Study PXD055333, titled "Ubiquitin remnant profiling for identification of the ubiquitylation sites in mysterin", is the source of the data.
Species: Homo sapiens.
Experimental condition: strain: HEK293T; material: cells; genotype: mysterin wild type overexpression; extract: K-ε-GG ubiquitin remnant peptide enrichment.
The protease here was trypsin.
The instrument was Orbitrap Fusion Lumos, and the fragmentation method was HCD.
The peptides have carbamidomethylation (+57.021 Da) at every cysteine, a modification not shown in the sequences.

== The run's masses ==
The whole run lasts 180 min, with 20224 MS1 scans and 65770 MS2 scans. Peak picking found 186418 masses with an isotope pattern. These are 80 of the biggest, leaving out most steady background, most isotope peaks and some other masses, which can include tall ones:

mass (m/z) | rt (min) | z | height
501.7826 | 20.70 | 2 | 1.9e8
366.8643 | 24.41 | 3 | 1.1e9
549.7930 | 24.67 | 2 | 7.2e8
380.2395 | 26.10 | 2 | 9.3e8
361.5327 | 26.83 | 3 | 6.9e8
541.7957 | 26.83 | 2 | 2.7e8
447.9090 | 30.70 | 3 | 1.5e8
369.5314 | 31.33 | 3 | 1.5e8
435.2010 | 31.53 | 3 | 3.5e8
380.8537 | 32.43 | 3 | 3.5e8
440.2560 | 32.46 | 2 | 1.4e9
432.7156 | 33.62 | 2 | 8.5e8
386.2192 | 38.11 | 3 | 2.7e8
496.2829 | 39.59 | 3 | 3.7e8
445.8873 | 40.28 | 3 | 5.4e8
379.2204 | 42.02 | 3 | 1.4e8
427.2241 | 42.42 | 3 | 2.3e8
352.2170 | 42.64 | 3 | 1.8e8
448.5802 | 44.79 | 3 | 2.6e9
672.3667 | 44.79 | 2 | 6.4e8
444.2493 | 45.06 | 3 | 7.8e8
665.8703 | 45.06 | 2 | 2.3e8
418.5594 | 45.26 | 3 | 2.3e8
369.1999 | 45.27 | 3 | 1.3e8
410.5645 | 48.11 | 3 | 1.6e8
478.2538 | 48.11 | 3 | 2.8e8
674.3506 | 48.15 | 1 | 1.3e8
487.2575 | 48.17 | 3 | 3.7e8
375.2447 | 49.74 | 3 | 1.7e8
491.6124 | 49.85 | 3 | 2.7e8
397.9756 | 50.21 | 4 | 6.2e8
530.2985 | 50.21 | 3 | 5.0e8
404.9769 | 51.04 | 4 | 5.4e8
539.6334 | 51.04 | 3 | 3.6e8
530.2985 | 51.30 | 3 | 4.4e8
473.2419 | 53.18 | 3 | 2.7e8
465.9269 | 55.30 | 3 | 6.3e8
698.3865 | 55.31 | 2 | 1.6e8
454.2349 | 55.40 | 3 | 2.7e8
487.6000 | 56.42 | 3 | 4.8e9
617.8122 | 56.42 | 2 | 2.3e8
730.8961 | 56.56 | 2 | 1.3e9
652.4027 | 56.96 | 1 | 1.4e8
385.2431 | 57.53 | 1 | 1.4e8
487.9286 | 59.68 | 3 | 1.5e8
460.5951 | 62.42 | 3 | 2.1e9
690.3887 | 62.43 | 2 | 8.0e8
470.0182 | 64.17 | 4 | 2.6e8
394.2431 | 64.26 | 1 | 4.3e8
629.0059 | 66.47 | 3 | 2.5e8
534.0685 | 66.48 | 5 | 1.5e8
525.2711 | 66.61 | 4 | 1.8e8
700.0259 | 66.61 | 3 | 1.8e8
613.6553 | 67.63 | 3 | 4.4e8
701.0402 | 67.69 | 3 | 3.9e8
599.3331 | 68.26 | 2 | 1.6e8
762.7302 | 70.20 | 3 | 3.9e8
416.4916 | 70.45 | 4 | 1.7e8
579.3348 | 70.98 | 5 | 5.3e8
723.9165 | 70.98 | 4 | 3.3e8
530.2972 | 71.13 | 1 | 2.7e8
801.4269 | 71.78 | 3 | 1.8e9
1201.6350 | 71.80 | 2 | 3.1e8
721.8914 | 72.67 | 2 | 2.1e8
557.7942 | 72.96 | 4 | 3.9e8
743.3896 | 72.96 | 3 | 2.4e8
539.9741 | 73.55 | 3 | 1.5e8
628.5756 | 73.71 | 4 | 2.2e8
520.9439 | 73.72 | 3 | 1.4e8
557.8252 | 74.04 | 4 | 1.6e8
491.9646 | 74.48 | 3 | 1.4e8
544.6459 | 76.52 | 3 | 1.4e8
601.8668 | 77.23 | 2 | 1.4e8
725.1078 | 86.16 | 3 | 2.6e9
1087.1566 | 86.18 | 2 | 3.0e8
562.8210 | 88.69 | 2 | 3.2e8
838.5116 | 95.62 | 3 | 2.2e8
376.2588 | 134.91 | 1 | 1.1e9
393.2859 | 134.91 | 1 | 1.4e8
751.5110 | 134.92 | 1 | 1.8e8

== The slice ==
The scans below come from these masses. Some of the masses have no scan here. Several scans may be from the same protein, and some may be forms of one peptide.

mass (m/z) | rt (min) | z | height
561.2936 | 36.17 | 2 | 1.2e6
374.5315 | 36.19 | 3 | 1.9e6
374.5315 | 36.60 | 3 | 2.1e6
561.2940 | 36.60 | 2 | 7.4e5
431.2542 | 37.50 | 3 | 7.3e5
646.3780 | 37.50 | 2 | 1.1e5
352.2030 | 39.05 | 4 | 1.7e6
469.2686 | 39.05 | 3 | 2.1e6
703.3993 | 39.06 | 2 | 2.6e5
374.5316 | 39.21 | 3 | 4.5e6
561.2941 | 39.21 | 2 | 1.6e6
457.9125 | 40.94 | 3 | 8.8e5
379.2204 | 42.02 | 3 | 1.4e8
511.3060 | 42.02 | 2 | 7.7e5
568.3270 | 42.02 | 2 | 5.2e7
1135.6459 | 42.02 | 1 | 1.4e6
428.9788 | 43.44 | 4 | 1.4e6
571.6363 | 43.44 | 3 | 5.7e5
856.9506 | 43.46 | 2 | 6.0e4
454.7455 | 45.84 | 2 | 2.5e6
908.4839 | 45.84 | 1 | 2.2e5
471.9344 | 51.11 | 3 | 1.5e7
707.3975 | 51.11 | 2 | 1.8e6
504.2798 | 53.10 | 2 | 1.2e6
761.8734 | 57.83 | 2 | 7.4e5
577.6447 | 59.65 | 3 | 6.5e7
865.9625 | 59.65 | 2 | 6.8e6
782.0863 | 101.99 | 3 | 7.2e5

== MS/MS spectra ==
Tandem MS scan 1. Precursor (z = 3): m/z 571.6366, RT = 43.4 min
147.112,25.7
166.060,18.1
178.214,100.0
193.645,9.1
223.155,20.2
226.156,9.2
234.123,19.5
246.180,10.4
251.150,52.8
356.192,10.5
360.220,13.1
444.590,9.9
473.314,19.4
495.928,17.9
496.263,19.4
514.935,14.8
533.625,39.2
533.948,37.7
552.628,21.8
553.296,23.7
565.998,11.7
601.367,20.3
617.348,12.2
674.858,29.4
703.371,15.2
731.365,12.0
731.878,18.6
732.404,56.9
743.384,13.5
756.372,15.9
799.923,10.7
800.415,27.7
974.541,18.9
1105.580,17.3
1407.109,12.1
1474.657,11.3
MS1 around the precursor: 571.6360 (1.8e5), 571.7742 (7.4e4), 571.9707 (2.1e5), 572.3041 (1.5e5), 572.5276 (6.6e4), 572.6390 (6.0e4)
Match: LHDK[GG]MK[GG]MQLNVK
Certainty: 0.80
Runners-up: another sequence or form (prob. 0.20)
Marked peaks:
- 147.112: y1
- 223.155: a2
- 246.180: y2
- 251.150: b2
- 356.192: int(QLN)
- 360.220: y3
- 473.314: y4
- 553.296: y8 2+
- 601.367: y5
- 731.878: y10 2+
- 732.404: y6
- 800.415: y11 2+
- 974.541: y7
- 1105.580: y8

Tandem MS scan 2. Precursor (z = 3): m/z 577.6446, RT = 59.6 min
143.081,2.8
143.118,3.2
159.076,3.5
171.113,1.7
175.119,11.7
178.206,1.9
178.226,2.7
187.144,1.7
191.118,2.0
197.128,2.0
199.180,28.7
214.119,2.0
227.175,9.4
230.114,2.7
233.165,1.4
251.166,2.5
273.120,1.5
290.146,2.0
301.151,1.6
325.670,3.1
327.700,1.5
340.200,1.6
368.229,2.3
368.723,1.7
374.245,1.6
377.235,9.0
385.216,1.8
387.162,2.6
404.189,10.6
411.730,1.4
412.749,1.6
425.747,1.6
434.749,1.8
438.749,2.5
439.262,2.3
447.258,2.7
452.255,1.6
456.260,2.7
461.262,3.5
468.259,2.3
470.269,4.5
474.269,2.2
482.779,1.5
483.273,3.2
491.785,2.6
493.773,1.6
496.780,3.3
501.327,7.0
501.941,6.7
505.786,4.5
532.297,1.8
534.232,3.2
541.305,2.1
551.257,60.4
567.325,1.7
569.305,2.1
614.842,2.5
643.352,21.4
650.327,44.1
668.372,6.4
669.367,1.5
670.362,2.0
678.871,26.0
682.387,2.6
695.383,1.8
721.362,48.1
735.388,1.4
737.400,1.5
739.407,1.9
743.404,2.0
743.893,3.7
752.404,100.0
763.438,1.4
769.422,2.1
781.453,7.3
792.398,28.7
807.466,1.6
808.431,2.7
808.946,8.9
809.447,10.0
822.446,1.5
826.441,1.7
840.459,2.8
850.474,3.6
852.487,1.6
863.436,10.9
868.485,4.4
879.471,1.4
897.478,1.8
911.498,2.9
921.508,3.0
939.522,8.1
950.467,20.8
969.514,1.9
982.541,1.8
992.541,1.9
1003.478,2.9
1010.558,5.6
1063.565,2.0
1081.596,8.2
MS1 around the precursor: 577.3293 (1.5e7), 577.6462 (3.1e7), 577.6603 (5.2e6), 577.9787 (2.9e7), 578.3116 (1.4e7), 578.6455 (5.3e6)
Match: VPK[GG]QTLSAAAVFNDR
Certainty: 0.98
Marked peaks:
- 143.081: int(AA)
- 143.118: int(AV-CO)
- 159.076: int(SA)
- 171.113: int(AV)
- 175.119: y1
- 197.128: b2
- 214.119: int(AAA)
- 230.114: int(QT)
- 273.120: y2-NH3
- 290.146: y2
- 301.151: int(SAAA)
- 325.670: y5 2+
- 340.200: int(PK[GG])
- 387.162: y3-NH3
- 404.189: y3
- 425.747: b7-H2O 2+
- 434.749: b7 2+
- 439.262: b3
- 461.262: b8-H2O 2+
- 468.259: int(PK[GG]Q)
- 470.269: b8 2+
- 496.780: b9-H2O 2+
- 505.786: b9 2+
- 532.297: b10-H2O 2+
- 534.232: y4-NH3
- 541.305: b10 2+
- 551.257: y4
- 567.325: b4
- 569.305: int(PK[GG]QT)
- 650.327: y5
- 668.372: b5
- 682.387: int(PK[GG]QTL)
- 721.362: y6
- 763.438: b6-H2O
- 769.422: int(PK[GG]QTLS)
- 781.453: b6
- 792.398: y7
- 850.474: b7-H2O
- 863.436: y8
- 868.485: b7
- 921.508: b8-H2O
- 939.522: b8
- 950.467: y9
- 992.541: b9-H2O
- 1010.558: b9
- 1063.565: y10
- 1081.596: b10

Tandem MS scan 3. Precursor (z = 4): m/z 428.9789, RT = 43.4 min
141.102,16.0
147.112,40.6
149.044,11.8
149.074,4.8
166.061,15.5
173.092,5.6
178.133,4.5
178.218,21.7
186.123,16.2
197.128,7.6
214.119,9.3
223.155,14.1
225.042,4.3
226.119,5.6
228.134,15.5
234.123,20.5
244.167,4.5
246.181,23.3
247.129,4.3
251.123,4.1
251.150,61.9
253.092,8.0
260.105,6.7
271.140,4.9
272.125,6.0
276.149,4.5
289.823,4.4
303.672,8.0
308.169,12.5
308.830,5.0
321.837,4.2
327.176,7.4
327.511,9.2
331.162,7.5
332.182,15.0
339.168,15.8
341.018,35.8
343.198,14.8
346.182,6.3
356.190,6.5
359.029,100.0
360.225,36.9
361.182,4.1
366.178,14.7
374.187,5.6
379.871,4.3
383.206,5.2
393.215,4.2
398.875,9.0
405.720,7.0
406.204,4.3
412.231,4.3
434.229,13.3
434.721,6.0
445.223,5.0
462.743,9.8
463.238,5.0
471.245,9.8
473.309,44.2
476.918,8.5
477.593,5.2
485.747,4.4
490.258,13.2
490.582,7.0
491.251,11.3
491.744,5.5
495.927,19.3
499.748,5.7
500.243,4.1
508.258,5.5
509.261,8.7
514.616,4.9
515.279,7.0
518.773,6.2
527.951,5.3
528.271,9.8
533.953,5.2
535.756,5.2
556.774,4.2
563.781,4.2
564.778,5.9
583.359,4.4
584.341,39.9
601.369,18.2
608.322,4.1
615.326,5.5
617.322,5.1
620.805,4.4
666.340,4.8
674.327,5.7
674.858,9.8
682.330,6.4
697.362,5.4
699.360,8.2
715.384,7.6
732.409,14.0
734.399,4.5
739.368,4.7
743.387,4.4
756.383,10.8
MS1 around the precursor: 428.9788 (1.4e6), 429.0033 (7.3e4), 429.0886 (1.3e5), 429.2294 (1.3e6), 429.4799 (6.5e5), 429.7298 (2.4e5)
Match: LHDK[GG]MK[GG]MQLNVK
Certainty: 0.90
Marked peaks:
- 147.112: y1
- 223.155: a2
- 246.181: y2
- 251.150: b2
- 343.198: y3-NH3
- 360.225: y3
- 361.182: b5-H2O 2+
- 366.178: b3
- 473.309: y4
- 491.251: b6 2+
- 556.774: b7 2+
- 584.341: y5-NH3
- 601.369: y5
- 608.322: b4
- 615.326: int(K[GG]MQL)
- 620.805: b8 2+
- 715.384: y6-NH3
- 732.409: y6
- 739.368: b5

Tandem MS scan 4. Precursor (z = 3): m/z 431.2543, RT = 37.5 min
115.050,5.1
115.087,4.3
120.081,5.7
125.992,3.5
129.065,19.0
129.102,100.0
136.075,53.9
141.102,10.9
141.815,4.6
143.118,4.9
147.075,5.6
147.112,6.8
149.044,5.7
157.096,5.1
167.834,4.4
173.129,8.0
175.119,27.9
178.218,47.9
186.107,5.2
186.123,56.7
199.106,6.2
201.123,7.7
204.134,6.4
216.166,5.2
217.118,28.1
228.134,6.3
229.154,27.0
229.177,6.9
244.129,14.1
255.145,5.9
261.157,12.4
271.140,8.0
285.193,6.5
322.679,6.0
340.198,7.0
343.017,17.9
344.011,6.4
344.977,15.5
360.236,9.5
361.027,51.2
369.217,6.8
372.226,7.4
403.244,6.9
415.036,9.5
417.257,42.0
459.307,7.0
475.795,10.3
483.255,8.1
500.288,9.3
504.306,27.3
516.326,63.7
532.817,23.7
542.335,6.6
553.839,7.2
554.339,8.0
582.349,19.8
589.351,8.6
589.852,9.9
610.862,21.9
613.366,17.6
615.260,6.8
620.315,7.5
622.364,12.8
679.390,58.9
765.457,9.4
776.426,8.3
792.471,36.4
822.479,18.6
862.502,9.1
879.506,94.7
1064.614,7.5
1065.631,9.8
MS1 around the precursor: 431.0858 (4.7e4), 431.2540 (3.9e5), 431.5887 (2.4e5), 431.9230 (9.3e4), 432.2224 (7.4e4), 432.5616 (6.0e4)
Match: AGVGKSLYVK[GG]R
Certainty: 0.99
Marked peaks:
- 129.065: b2
- 129.102: int(GV-CO)
- 136.075: imm Y
- 157.096: int(GV)
- 173.129: int(SL-CO)
- 175.119: y1
- 186.123: int(GK)
- 201.123: int(SL)
- 228.134: b3
- 285.193: int(VGK)
- 340.198: y4 2+
- 372.226: int(VGKS)
- 417.257: y2
- 483.255: b6-NH3
- 500.288: b6
- 504.306: y7 2+
- 516.326: y3
- 532.817: y8 2+
- 582.349: y9 2+
- 610.862: y10 2+
- 613.366: b7
- 679.390: y4
- 776.426: b8
- 792.471: y5
- 879.506: y6
- 1064.614: y8

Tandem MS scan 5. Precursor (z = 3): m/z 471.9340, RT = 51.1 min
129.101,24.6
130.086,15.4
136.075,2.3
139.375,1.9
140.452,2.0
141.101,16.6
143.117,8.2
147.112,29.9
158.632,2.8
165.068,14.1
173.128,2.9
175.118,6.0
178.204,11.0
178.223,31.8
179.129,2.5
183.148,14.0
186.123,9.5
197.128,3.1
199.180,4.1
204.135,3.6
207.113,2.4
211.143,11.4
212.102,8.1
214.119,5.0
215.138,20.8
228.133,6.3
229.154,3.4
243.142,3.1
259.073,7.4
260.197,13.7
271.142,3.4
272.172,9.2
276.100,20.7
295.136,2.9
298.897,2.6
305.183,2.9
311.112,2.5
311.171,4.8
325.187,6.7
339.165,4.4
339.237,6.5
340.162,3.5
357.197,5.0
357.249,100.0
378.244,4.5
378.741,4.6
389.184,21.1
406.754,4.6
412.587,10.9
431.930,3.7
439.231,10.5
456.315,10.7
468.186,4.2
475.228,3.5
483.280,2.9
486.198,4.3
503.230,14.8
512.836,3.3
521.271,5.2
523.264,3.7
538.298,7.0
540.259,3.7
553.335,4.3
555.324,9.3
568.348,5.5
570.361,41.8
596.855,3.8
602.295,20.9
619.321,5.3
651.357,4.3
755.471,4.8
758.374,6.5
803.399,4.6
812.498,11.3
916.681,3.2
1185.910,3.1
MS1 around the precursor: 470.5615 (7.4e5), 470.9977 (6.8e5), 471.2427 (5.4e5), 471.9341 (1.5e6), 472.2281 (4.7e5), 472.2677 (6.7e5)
Match: M[Oxidation]QLNVK[GG]NVPLK
Certainty: 0.99
Marked peaks:
- 129.101: y1-H2O
- 130.086: y1-NH3
- 147.112: y1
- 179.129: y3 2+
- 183.148: int(PL-CO)
- 186.123: int(NV-CO)
- 197.128: int(VP)
- 211.143: int(PL)
- 212.102: b2-CH4SO
- 214.119: int(NV)
- 228.133: int(LN)
- 259.073: b2-NH3
- 260.197: y2
- 276.100: b2
- 311.171: int(NVP)
- 325.187: b3-CH4SO
- 339.237: y3-H2O
- 357.249: y3
- 389.184: b3
- 406.754: y6 2+
- 439.231: b4-CH4SO
- 456.315: y4
- 486.198: b4-NH3
- 503.230: b4
- 538.298: b5-CH4SO
- 553.335: y5-NH3
- 555.324: int(VK[GG]NV)
- 570.361: y5
- 602.295: b5
- 812.498: y6

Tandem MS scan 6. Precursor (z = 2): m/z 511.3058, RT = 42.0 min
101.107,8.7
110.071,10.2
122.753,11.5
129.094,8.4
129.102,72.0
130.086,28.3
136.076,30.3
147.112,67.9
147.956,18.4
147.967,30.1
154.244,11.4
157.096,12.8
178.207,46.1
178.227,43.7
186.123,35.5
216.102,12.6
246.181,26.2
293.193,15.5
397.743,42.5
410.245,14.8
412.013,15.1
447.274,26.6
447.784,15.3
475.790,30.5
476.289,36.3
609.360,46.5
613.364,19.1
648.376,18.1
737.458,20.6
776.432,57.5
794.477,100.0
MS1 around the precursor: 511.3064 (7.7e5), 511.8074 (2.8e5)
Against scan 4, the neutral mass is about 270.14 Da lighter. Recurring here: that scan's b7 and b8. Moved by the same mass, divided by the ion's charge: that scan's y2 to 147.112 (y1 here), y3 to 246.181 (y2 here), y6 to 609.360 (y5 here), y8 to 794.477 (y7 here), y8 2+ to 397.743 (y7 2+ here).
Match: AGVGKSLYVK
Certainty: 0.99
Marked peaks:
- 101.107: imm K
- 129.102: y1-H2O
- 130.086: y1-NH3
- 136.076: imm Y
- 147.112: y1
- 157.096: int(GV)
- 186.123: int(GK)
- 246.181: y2
- 397.743: y7 2+
- 447.274: y8 2+
- 475.790: y9 2+
- 476.289: y9 2+ 13C
- 609.360: y5
- 613.364: b7
- 737.458: y6
- 776.432: b8
- 794.477: y7

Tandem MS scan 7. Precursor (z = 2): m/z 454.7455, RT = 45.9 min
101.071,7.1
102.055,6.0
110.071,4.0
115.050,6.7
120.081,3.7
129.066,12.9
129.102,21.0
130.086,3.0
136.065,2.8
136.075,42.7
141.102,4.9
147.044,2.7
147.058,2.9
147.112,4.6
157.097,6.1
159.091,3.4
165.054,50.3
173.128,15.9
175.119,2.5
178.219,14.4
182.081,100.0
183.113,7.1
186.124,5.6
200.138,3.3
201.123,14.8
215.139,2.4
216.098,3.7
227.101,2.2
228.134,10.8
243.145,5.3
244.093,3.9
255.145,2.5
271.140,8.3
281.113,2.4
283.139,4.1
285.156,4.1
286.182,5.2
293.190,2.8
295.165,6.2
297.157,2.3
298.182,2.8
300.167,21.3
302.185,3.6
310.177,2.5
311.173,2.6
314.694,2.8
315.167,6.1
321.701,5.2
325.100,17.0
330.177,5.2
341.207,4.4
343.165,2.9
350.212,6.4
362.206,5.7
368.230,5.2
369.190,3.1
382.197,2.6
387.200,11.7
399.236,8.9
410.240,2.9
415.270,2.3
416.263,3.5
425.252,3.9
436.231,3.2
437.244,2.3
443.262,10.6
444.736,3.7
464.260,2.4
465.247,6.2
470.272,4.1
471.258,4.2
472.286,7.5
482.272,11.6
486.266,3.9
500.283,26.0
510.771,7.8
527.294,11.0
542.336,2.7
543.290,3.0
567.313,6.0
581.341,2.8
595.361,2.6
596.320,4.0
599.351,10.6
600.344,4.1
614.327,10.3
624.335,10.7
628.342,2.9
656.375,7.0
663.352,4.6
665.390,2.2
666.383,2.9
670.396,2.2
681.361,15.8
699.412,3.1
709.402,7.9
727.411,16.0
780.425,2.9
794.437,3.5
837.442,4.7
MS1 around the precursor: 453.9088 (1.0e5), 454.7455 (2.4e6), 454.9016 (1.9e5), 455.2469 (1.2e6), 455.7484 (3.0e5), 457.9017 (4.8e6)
Relative to scan 4, the neutral mass is about 383.26 Da lighter. The peaks in common include that scan's b2 and b3. Shifted by that mass: scan 4's y8 to 681.361 (y5 here).
Match: AGVGK[GG]SLY
Certainty: 0.99
Marked peaks:
- 101.071: a2
- 129.066: b2
- 136.075: imm Y
- 182.081: y1
- 200.138: a3
- 228.134: b3
- 255.145: b5-H2O 2+
- 285.156: b4
- 295.165: y2
- 369.190: int(GK[GG]S-H2O)
- 382.197: y3
- 387.200: int(GK[GG]S)
- 399.236: int(VGK[GG])
- 425.252: int(K[GG]SL-H2O)
- 443.262: int(K[GG]SL)
- 486.266: int(VGK[GG]S)
- 500.283: int(GK[GG]SL)
- 527.294: b5
- 596.320: b6-H2O
- 614.327: b6
- 624.335: y4
- 663.352: y5-H2O
- 681.361: y5
- 699.412: a7
- 709.402: b7-H2O
- 727.411: b7
- 780.425: y6
- 837.442: y7

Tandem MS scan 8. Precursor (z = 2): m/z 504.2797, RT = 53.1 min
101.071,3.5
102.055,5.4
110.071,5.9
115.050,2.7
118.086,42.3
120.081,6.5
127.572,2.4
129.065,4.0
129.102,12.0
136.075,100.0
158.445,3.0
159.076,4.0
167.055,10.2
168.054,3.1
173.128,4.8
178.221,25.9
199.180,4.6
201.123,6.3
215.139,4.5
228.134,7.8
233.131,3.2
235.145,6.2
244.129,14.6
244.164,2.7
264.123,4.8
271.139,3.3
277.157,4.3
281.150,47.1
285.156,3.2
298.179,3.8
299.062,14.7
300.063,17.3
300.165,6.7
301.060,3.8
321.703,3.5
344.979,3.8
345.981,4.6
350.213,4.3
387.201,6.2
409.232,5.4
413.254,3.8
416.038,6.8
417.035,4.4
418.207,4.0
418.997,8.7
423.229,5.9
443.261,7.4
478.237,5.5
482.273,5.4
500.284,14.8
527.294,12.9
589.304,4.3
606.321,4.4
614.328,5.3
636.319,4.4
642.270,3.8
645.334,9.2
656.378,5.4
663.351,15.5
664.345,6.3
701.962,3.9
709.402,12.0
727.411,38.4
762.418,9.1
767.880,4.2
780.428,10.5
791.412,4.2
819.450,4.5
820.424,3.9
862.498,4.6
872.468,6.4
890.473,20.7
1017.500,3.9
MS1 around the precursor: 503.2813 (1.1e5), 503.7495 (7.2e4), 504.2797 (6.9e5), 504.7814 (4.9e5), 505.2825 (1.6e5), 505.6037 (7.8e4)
Relative to scan 7, the neutral mass is about 99.07 Da heavier. Recurring here: scan 7's b2, b3, b4, b5, b6 and b7. Moved by the same mass: that scan's y1 to 281.150 (y2 here), y5 to 780.428 (y6 here).
Match: AGVGK[GG]SLYV
Certainty: 0.99
Marked peaks:
- 101.071: a2
- 118.086: y1
- 129.065: b2
- 136.075: imm Y
- 173.128: int(SL-CO)
- 201.123: int(SL)
- 228.134: b3
- 277.157: int(LY)
- 281.150: y2
- 285.156: b4
- 300.165: int(GK[GG])
- 387.201: int(GK[GG]S)
- 443.261: int(K[GG]SL)
- 500.284: int(GK[GG]SL)
- 527.294: b5
- 606.321: int(K[GG]SLY)
- 614.328: b6
- 709.402: b7-H2O
- 727.411: b7
- 762.418: y6-H2O
- 780.428: y6
- 872.468: b8-H2O
- 890.473: b8

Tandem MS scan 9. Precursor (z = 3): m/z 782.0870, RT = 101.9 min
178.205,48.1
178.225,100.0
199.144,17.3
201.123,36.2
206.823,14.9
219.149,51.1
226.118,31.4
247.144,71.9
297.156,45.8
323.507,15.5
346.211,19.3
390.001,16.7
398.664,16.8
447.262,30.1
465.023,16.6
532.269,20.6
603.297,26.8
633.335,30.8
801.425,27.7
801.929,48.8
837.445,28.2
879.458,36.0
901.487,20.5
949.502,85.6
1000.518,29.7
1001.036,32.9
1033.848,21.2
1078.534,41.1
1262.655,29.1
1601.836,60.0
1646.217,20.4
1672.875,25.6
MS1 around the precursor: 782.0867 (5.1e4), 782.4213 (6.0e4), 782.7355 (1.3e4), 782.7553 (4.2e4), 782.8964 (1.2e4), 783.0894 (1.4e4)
Match: VFVTPQAPLEAIQAYLAGHYR
Certainty: 0.99
Marked peaks:
- 201.123: int(VT)
- 219.149: a2
- 226.118: int(PQ)
- 247.144: b2
- 297.156: int(PQA)
- 346.211: b3
- 447.262: b4
- 532.269: y4
- 603.297: y5
- 801.425: y14 2+
- 801.929: y14 2+ 13C
- 879.458: y7
- 949.502: y17 2+
- 1078.534: y9
- 1262.655: y11
- 1601.836: y14
- 1672.875: y15

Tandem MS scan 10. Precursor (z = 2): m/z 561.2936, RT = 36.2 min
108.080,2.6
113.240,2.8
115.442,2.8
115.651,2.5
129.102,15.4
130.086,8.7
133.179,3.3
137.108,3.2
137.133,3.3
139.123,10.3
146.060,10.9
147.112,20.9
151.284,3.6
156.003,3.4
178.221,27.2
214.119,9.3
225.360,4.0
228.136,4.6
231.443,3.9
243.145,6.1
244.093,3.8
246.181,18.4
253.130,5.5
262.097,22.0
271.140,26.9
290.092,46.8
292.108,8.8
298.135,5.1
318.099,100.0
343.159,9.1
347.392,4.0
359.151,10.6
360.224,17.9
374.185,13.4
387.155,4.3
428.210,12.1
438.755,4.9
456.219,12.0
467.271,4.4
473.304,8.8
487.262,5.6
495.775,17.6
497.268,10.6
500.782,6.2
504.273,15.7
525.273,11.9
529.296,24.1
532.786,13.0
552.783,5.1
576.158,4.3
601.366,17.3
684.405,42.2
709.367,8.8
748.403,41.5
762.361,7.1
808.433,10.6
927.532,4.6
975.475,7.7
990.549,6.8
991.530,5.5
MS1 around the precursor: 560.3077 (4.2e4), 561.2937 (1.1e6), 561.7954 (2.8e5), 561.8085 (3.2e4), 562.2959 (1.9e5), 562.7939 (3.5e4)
Against scan 3, this peptide measures about 591.31 Da lighter. Recurring here: that scan's y1, y2, y3, y4 and y5.
Match: MK[GG]M[Oxidation]QLNVK
Certainty: 0.99
Marked peaks:
- 129.102: y1-H2O
- 130.086: y1-NH3
- 147.112: y1
- 246.181: y2
- 360.224: y3
- 374.185: b2
- 473.304: y4
- 487.262: y7-NH3 2+
- 495.775: y7 2+
- 529.296: p-CH4SO 2+
- 552.783: p-NH3 2+
- 601.366: y5
- 684.405: y6-CH4SO
- 748.403: y6
- 762.361: b5
- 975.475: b7
- 990.549: y7

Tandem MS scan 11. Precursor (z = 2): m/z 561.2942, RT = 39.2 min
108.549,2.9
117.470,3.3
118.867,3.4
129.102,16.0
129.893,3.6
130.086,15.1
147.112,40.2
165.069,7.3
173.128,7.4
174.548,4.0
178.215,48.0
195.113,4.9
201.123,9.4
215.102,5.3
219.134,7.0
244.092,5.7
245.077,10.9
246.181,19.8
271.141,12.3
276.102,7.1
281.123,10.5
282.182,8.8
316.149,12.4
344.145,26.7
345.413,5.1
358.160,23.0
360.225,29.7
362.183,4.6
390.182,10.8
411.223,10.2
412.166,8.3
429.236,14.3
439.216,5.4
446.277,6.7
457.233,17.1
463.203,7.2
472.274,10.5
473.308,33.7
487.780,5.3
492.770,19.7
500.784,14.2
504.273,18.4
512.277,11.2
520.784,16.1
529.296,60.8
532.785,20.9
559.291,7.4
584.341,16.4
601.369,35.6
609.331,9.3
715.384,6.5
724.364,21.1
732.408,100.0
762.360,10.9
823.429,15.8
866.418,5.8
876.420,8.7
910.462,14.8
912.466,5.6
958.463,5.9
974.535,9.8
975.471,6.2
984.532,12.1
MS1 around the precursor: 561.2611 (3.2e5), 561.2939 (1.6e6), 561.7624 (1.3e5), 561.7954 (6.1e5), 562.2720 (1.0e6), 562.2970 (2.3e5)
The same precursor as scan 10, but 3 min later. A modification may sit on another residue here, which would move the fragments between the two sites. Recurring here: scan 10's b5, b7, y1, y2, y3, y4 and y5.
Match: M[Oxidation]K[GG]MQLNVK
Certainty: 0.99
Marked peaks:
- 129.102: y1-H2O
- 130.086: y1-NH3
- 147.112: y1
- 246.181: y2
- 360.225: y3
- 362.183: a2
- 390.182: b2
- 473.308: y4
- 487.780: y7 2+
- 529.296: p-CH4SO 2+
- 584.341: y5-NH3
- 601.369: y5
- 715.384: y6-NH3
- 732.408: y6
- 762.360: b5
- 876.420: b6
- 958.463: b7-NH3
- 974.535: y7
- 975.471: b7

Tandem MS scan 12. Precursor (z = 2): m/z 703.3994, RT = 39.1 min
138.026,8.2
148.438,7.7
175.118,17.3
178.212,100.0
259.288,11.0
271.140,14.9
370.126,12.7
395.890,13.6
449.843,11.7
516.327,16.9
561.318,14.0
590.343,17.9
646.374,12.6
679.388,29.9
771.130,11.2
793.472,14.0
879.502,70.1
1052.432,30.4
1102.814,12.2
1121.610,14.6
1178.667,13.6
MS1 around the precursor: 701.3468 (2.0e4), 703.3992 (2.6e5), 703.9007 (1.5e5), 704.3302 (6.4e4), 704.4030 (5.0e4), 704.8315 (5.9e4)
Against scan 4, this peptide measures about 114.04 Da heavier. The peaks in common include scan 4's y1, y3, y4 and y6. Moved by the same mass, divided by the ion's charge: that scan's y7 2+ to 561.318, y8 to 1178.667.
Match: AGVGK[GG]SLYVK[GG]R
Certainty: 0.90
Marked peaks:
- 175.118: y1
- 516.327: y3
- 561.318: y7 2+
- 679.388: y4
- 879.502: y6
- 1178.667: y8

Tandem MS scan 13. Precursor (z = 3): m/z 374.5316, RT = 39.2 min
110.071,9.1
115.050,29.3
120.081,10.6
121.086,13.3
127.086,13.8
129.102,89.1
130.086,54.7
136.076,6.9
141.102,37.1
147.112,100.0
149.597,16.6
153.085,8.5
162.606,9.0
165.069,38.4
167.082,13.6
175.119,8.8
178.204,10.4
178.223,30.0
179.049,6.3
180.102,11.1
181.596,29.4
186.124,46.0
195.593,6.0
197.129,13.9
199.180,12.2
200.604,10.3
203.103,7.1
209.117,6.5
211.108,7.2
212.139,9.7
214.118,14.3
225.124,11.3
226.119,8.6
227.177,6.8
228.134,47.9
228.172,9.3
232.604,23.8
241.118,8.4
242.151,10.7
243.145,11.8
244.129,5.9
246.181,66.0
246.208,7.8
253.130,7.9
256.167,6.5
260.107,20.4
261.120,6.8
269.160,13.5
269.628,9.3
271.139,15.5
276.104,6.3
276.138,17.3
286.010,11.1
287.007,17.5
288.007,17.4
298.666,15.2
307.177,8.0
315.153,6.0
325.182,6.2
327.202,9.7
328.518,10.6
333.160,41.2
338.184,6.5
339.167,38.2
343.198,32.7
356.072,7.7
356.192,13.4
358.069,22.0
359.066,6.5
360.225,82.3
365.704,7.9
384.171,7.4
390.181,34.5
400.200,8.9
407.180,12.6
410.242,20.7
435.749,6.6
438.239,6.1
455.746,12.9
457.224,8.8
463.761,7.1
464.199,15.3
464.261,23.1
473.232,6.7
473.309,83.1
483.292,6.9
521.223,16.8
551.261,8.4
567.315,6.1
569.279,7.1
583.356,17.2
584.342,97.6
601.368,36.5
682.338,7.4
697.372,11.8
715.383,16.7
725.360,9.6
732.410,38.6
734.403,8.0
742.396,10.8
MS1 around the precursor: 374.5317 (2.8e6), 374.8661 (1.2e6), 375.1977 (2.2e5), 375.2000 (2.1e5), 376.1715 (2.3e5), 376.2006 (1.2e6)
Same neutral mass as scan 10, in a different charge state, but 3 min later. A modification may sit on another residue here, which would move the fragments between the two sites. Shared peaks include that scan's y1, y2, y3, y4 and y5.
Match: M[Oxidation]K[GG]MQLNVK
Certainty: 0.99
Marked peaks:
- 129.102: y1-H2O
- 130.086: y1-NH3
- 147.112: y1
- 195.593: b2 2+
- 228.172: y2-H2O
- 246.181: y2
- 327.202: int(LNV)
- 343.198: y3-NH3
- 356.192: int(QLN)
- 360.225: y3
- 390.181: b2
- 457.224: b3-CH4SO
- 473.309: y4
- 521.223: b3
- 584.342: y5-NH3
- 601.368: y5
- 715.383: y6-NH3
- 732.410: y6

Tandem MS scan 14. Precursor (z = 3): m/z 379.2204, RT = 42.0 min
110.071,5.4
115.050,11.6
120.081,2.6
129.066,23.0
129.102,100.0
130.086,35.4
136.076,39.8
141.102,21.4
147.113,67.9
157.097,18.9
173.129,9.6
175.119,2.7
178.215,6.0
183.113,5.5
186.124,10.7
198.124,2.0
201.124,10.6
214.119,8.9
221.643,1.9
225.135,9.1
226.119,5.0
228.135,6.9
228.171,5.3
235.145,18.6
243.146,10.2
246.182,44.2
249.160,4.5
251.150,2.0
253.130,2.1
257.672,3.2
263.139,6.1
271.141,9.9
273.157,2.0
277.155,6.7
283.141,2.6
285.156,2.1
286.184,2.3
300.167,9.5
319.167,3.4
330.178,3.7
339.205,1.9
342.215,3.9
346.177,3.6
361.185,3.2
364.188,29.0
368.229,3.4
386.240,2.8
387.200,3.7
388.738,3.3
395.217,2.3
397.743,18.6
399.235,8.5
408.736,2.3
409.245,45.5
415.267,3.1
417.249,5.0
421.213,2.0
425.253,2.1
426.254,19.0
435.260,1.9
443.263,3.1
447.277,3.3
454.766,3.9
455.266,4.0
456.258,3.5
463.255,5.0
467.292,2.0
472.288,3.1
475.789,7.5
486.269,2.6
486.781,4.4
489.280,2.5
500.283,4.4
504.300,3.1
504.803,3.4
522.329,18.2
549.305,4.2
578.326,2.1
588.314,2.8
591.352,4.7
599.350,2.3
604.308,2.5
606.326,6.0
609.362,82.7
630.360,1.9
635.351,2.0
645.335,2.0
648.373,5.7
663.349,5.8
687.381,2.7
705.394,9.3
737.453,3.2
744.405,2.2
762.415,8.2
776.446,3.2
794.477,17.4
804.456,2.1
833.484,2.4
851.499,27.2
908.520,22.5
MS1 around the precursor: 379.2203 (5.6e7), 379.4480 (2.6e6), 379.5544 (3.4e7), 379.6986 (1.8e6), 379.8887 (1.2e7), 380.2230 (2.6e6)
Against scan 6, this peptide measures about 114.04 Da heavier. The peaks in common include scan 6's y1, y2 and y5. Moved by the same mass, divided by the ion's charge: that scan's y6 to 851.499, y7 to 908.520, y7 2+ to 454.766, y8 2+ to 504.300.
Match: AGVGK[GG]SLYVK
Certainty: 0.99
Marked peaks:
- 129.066: b2
- 129.102: y1-H2O
- 130.086: y1-NH3
- 136.076: imm Y
- 147.113: y1
- 157.097: int(GV)
- 173.129: int(SL-CO)
- 183.113: int(SL-H2O)
- 201.124: int(SL)
- 214.119: int(GVG)
- 228.135: b3
- 228.171: y2-H2O
- 235.145: int(YV-CO)
- 246.182: y2
- 249.160: int(LY-CO)
- 263.139: int(YV)
- 277.155: int(LY)
- 285.156: b4
- 300.167: int(GK[GG])
- 330.178: int(K[GG]S)
- 346.177: int(SLY-H2O)
- 364.188: int(SLY)
- 387.200: int(GK[GG]S)
- 399.235: int(VGK[GG])
- 409.245: y3
- 417.249: y6-H2O 2+
- 425.253: int(K[GG]SL-H2O)
- 426.254: y6 2+
- 443.263: int(K[GG]SL)
- 454.766: y7 2+
- 455.266: y7 2+ 13C
- 456.258: int(GVGK[GG])
- 463.255: int(SLYV)
- 486.269: b9-H2O 2+
- 500.283: int(GK[GG]SL)
- 504.300: y8 2+
- 504.803: y8 2+ 13C
- 522.329: y4
- 591.352: y5-H2O
- 606.326: int(K[GG]SLY)
- 609.362: y5
- 833.484: y6-H2O
- 851.499: y6
- 908.520: y7

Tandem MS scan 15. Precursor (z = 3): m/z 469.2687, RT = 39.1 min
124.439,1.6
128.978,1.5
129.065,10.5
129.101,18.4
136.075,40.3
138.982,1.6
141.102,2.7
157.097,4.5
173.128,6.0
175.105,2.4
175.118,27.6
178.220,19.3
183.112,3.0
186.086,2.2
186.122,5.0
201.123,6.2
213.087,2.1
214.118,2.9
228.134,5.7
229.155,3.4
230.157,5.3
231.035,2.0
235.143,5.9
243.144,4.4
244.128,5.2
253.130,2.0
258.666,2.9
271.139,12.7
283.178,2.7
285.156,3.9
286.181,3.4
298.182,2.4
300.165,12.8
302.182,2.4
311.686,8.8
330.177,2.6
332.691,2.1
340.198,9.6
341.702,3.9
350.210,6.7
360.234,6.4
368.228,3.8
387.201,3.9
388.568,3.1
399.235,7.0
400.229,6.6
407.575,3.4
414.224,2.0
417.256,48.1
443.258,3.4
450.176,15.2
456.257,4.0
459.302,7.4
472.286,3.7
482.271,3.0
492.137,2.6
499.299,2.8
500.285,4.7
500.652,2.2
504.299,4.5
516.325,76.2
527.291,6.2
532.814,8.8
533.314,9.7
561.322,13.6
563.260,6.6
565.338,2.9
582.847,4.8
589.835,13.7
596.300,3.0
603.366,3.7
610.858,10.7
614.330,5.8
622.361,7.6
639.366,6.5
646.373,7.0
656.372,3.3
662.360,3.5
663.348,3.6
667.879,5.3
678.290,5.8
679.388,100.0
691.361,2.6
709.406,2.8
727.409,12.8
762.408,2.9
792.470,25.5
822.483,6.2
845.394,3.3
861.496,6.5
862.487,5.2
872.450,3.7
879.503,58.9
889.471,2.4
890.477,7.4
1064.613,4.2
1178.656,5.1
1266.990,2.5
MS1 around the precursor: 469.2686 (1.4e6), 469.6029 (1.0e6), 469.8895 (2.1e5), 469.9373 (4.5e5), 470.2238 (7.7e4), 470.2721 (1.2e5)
Same neutral mass as scan 12, at another charge and at about the same time. Shared peaks include that scan's y1, y3, y4, y6, y7 2+ and y8.
Match: AGVGK[GG]SLYVK[GG]R
Certainty: 0.90
Marked peaks:
- 129.065: b2
- 129.101: int(GV-CO)
- 136.075: imm Y
- 157.097: int(GV)
- 173.128: int(SL-CO)
- 175.118: y1
- 183.112: int(SL-H2O)
- 201.123: int(SL)
- 214.118: int(GVG)
- 228.134: b3
- 258.666: y3 2+
- 285.156: b4
- 300.165: int(GK[GG])
- 302.182: int(K[GG]S-CO)
- 330.177: int(K[GG]S)
- 340.198: y4 2+
- 387.201: int(GK[GG]S)
- 399.235: int(VGK[GG])
- 400.229: y2-NH3
- 417.256: y2
- 443.258: int(K[GG]SL)
- 456.257: int(GVGK[GG])
- 499.299: y3-NH3
- 500.285: int(GK[GG]SL)
- 516.325: y3
- 527.291: b5
- 561.322: y7 2+
- 589.835: y8 2+
- 614.330: b6
- 639.366: y9 2+
- 662.360: y4-NH3
- 667.879: y10 2+
- 679.388: y4
- 709.406: b7-H2O
- 727.409: b7
- 792.470: y5
- 861.496: y6-H2O
- 862.487: y6-NH3
- 879.503: y6
- 890.477: b8
- 1178.656: y8

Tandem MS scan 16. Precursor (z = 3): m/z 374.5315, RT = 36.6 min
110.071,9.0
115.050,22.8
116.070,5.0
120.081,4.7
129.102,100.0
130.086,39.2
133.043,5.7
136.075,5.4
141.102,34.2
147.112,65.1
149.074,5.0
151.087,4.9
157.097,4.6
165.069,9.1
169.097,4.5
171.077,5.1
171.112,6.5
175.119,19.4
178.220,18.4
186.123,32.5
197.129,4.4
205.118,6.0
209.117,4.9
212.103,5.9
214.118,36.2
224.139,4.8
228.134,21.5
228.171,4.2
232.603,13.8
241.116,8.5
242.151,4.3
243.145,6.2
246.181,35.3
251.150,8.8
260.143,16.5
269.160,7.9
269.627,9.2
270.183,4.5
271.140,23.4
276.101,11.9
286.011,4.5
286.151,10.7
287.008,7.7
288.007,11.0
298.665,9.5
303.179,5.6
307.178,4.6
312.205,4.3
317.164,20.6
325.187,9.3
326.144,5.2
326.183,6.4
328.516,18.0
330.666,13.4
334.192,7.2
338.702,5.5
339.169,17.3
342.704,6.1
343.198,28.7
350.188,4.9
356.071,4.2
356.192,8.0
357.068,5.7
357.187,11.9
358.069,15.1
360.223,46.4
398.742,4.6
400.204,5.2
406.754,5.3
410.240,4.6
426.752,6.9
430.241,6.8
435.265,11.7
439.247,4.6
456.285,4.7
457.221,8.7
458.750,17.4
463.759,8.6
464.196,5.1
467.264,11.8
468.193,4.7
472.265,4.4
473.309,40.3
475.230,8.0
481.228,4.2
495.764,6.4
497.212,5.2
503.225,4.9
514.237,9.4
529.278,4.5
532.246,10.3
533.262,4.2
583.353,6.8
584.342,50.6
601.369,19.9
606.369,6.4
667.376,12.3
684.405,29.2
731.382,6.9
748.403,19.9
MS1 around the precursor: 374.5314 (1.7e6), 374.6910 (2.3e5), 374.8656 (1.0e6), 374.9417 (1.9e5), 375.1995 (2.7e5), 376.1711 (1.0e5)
Same neutral mass as scan 10, in a different charge state and at about the same time. Shared peaks include that scan's y1, y2, y3, y4, y5, y6 and y7 2+.
Match: MK[GG]M[Oxidation]QLNVK
Certainty: 0.95
Marked peaks:
- 129.102: y1-H2O
- 130.086: y1-NH3
- 147.112: y1
- 228.171: y2-H2O
- 246.181: y2
- 343.198: y3-NH3
- 356.192: int(QLN)
- 360.223: y3
- 456.285: y4-NH3
- 457.221: b3-CH4SO
- 473.309: y4
- 495.764: y7 2+
- 503.225: int(M[Oxidation]QLN)
- 584.342: y5-NH3
- 601.369: y5
- 684.405: y6-CH4SO
- 731.382: y6-NH3
- 748.403: y6

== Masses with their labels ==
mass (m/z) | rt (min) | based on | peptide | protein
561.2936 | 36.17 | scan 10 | MK[GG]M[Oxidation]QLNVK | RNF213
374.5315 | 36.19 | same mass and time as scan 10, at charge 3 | MK[GG]M[Oxidation]QLNVK | RNF213
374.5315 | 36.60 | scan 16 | MK[GG]M[Oxidation]QLNVK | RNF213
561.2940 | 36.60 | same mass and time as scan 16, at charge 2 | MK[GG]M[Oxidation]QLNVK | RNF213
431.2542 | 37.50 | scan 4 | AGVGKSLYVK[GG]R | RNF213
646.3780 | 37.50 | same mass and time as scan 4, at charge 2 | AGVGKSLYVK[GG]R | RNF213
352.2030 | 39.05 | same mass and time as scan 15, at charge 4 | AGVGK[GG]SLYVK[GG]R | RNF213
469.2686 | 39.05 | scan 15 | AGVGK[GG]SLYVK[GG]R | RNF213
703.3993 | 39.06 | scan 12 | AGVGK[GG]SLYVK[GG]R | RNF213
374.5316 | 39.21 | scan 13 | M[Oxidation]K[GG]MQLNVK | RNF213
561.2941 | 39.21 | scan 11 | M[Oxidation]K[GG]MQLNVK | RNF213
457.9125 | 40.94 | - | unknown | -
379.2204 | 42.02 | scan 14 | AGVGK[GG]SLYVK | RNF213
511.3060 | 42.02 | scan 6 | AGVGKSLYVK | RNF213
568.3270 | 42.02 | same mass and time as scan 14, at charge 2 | AGVGK[GG]SLYVK | RNF213
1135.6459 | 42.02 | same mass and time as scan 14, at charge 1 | AGVGK[GG]SLYVK | RNF213
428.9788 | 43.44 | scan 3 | LHDK[GG]MK[GG]MQLNVK | RNF213
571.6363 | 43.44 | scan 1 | LHDK[GG]MK[GG]MQLNVK (uncertain) | RNF213, if the peptide is right
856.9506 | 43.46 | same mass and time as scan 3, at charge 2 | LHDK[GG]MK[GG]MQLNVK | RNF213
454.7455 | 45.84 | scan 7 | AGVGK[GG]SLY | RNF213
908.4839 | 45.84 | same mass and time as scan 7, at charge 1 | AGVGK[GG]SLY | RNF213
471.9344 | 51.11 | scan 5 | M[Oxidation]QLNVK[GG]NVPLK | RNF213
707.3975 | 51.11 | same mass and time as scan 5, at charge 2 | M[Oxidation]QLNVK[GG]NVPLK | RNF213
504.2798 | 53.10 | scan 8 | AGVGK[GG]SLYV | RNF213
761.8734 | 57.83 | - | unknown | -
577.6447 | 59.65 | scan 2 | VPK[GG]QTLSAAAVFNDR | RNF213
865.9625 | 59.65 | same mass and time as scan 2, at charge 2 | VPK[GG]QTLSAAAVFNDR | RNF213
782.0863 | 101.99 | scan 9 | VFVTPQAPLEAIQAYLAGHYR | RNF213

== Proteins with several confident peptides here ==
- Scans 2, 3, 4, 5, 6, 7, 8, 9, 10, 11, 12, 13, 14, 15 and 16: 9 peptides of E3 ubiquitin-protein ligase RNF213 (RNF213, Q63HN8). These scans cover residues 1948-1983 and 1994-2021 of its 5207 residues. Scan 1 may belong here too.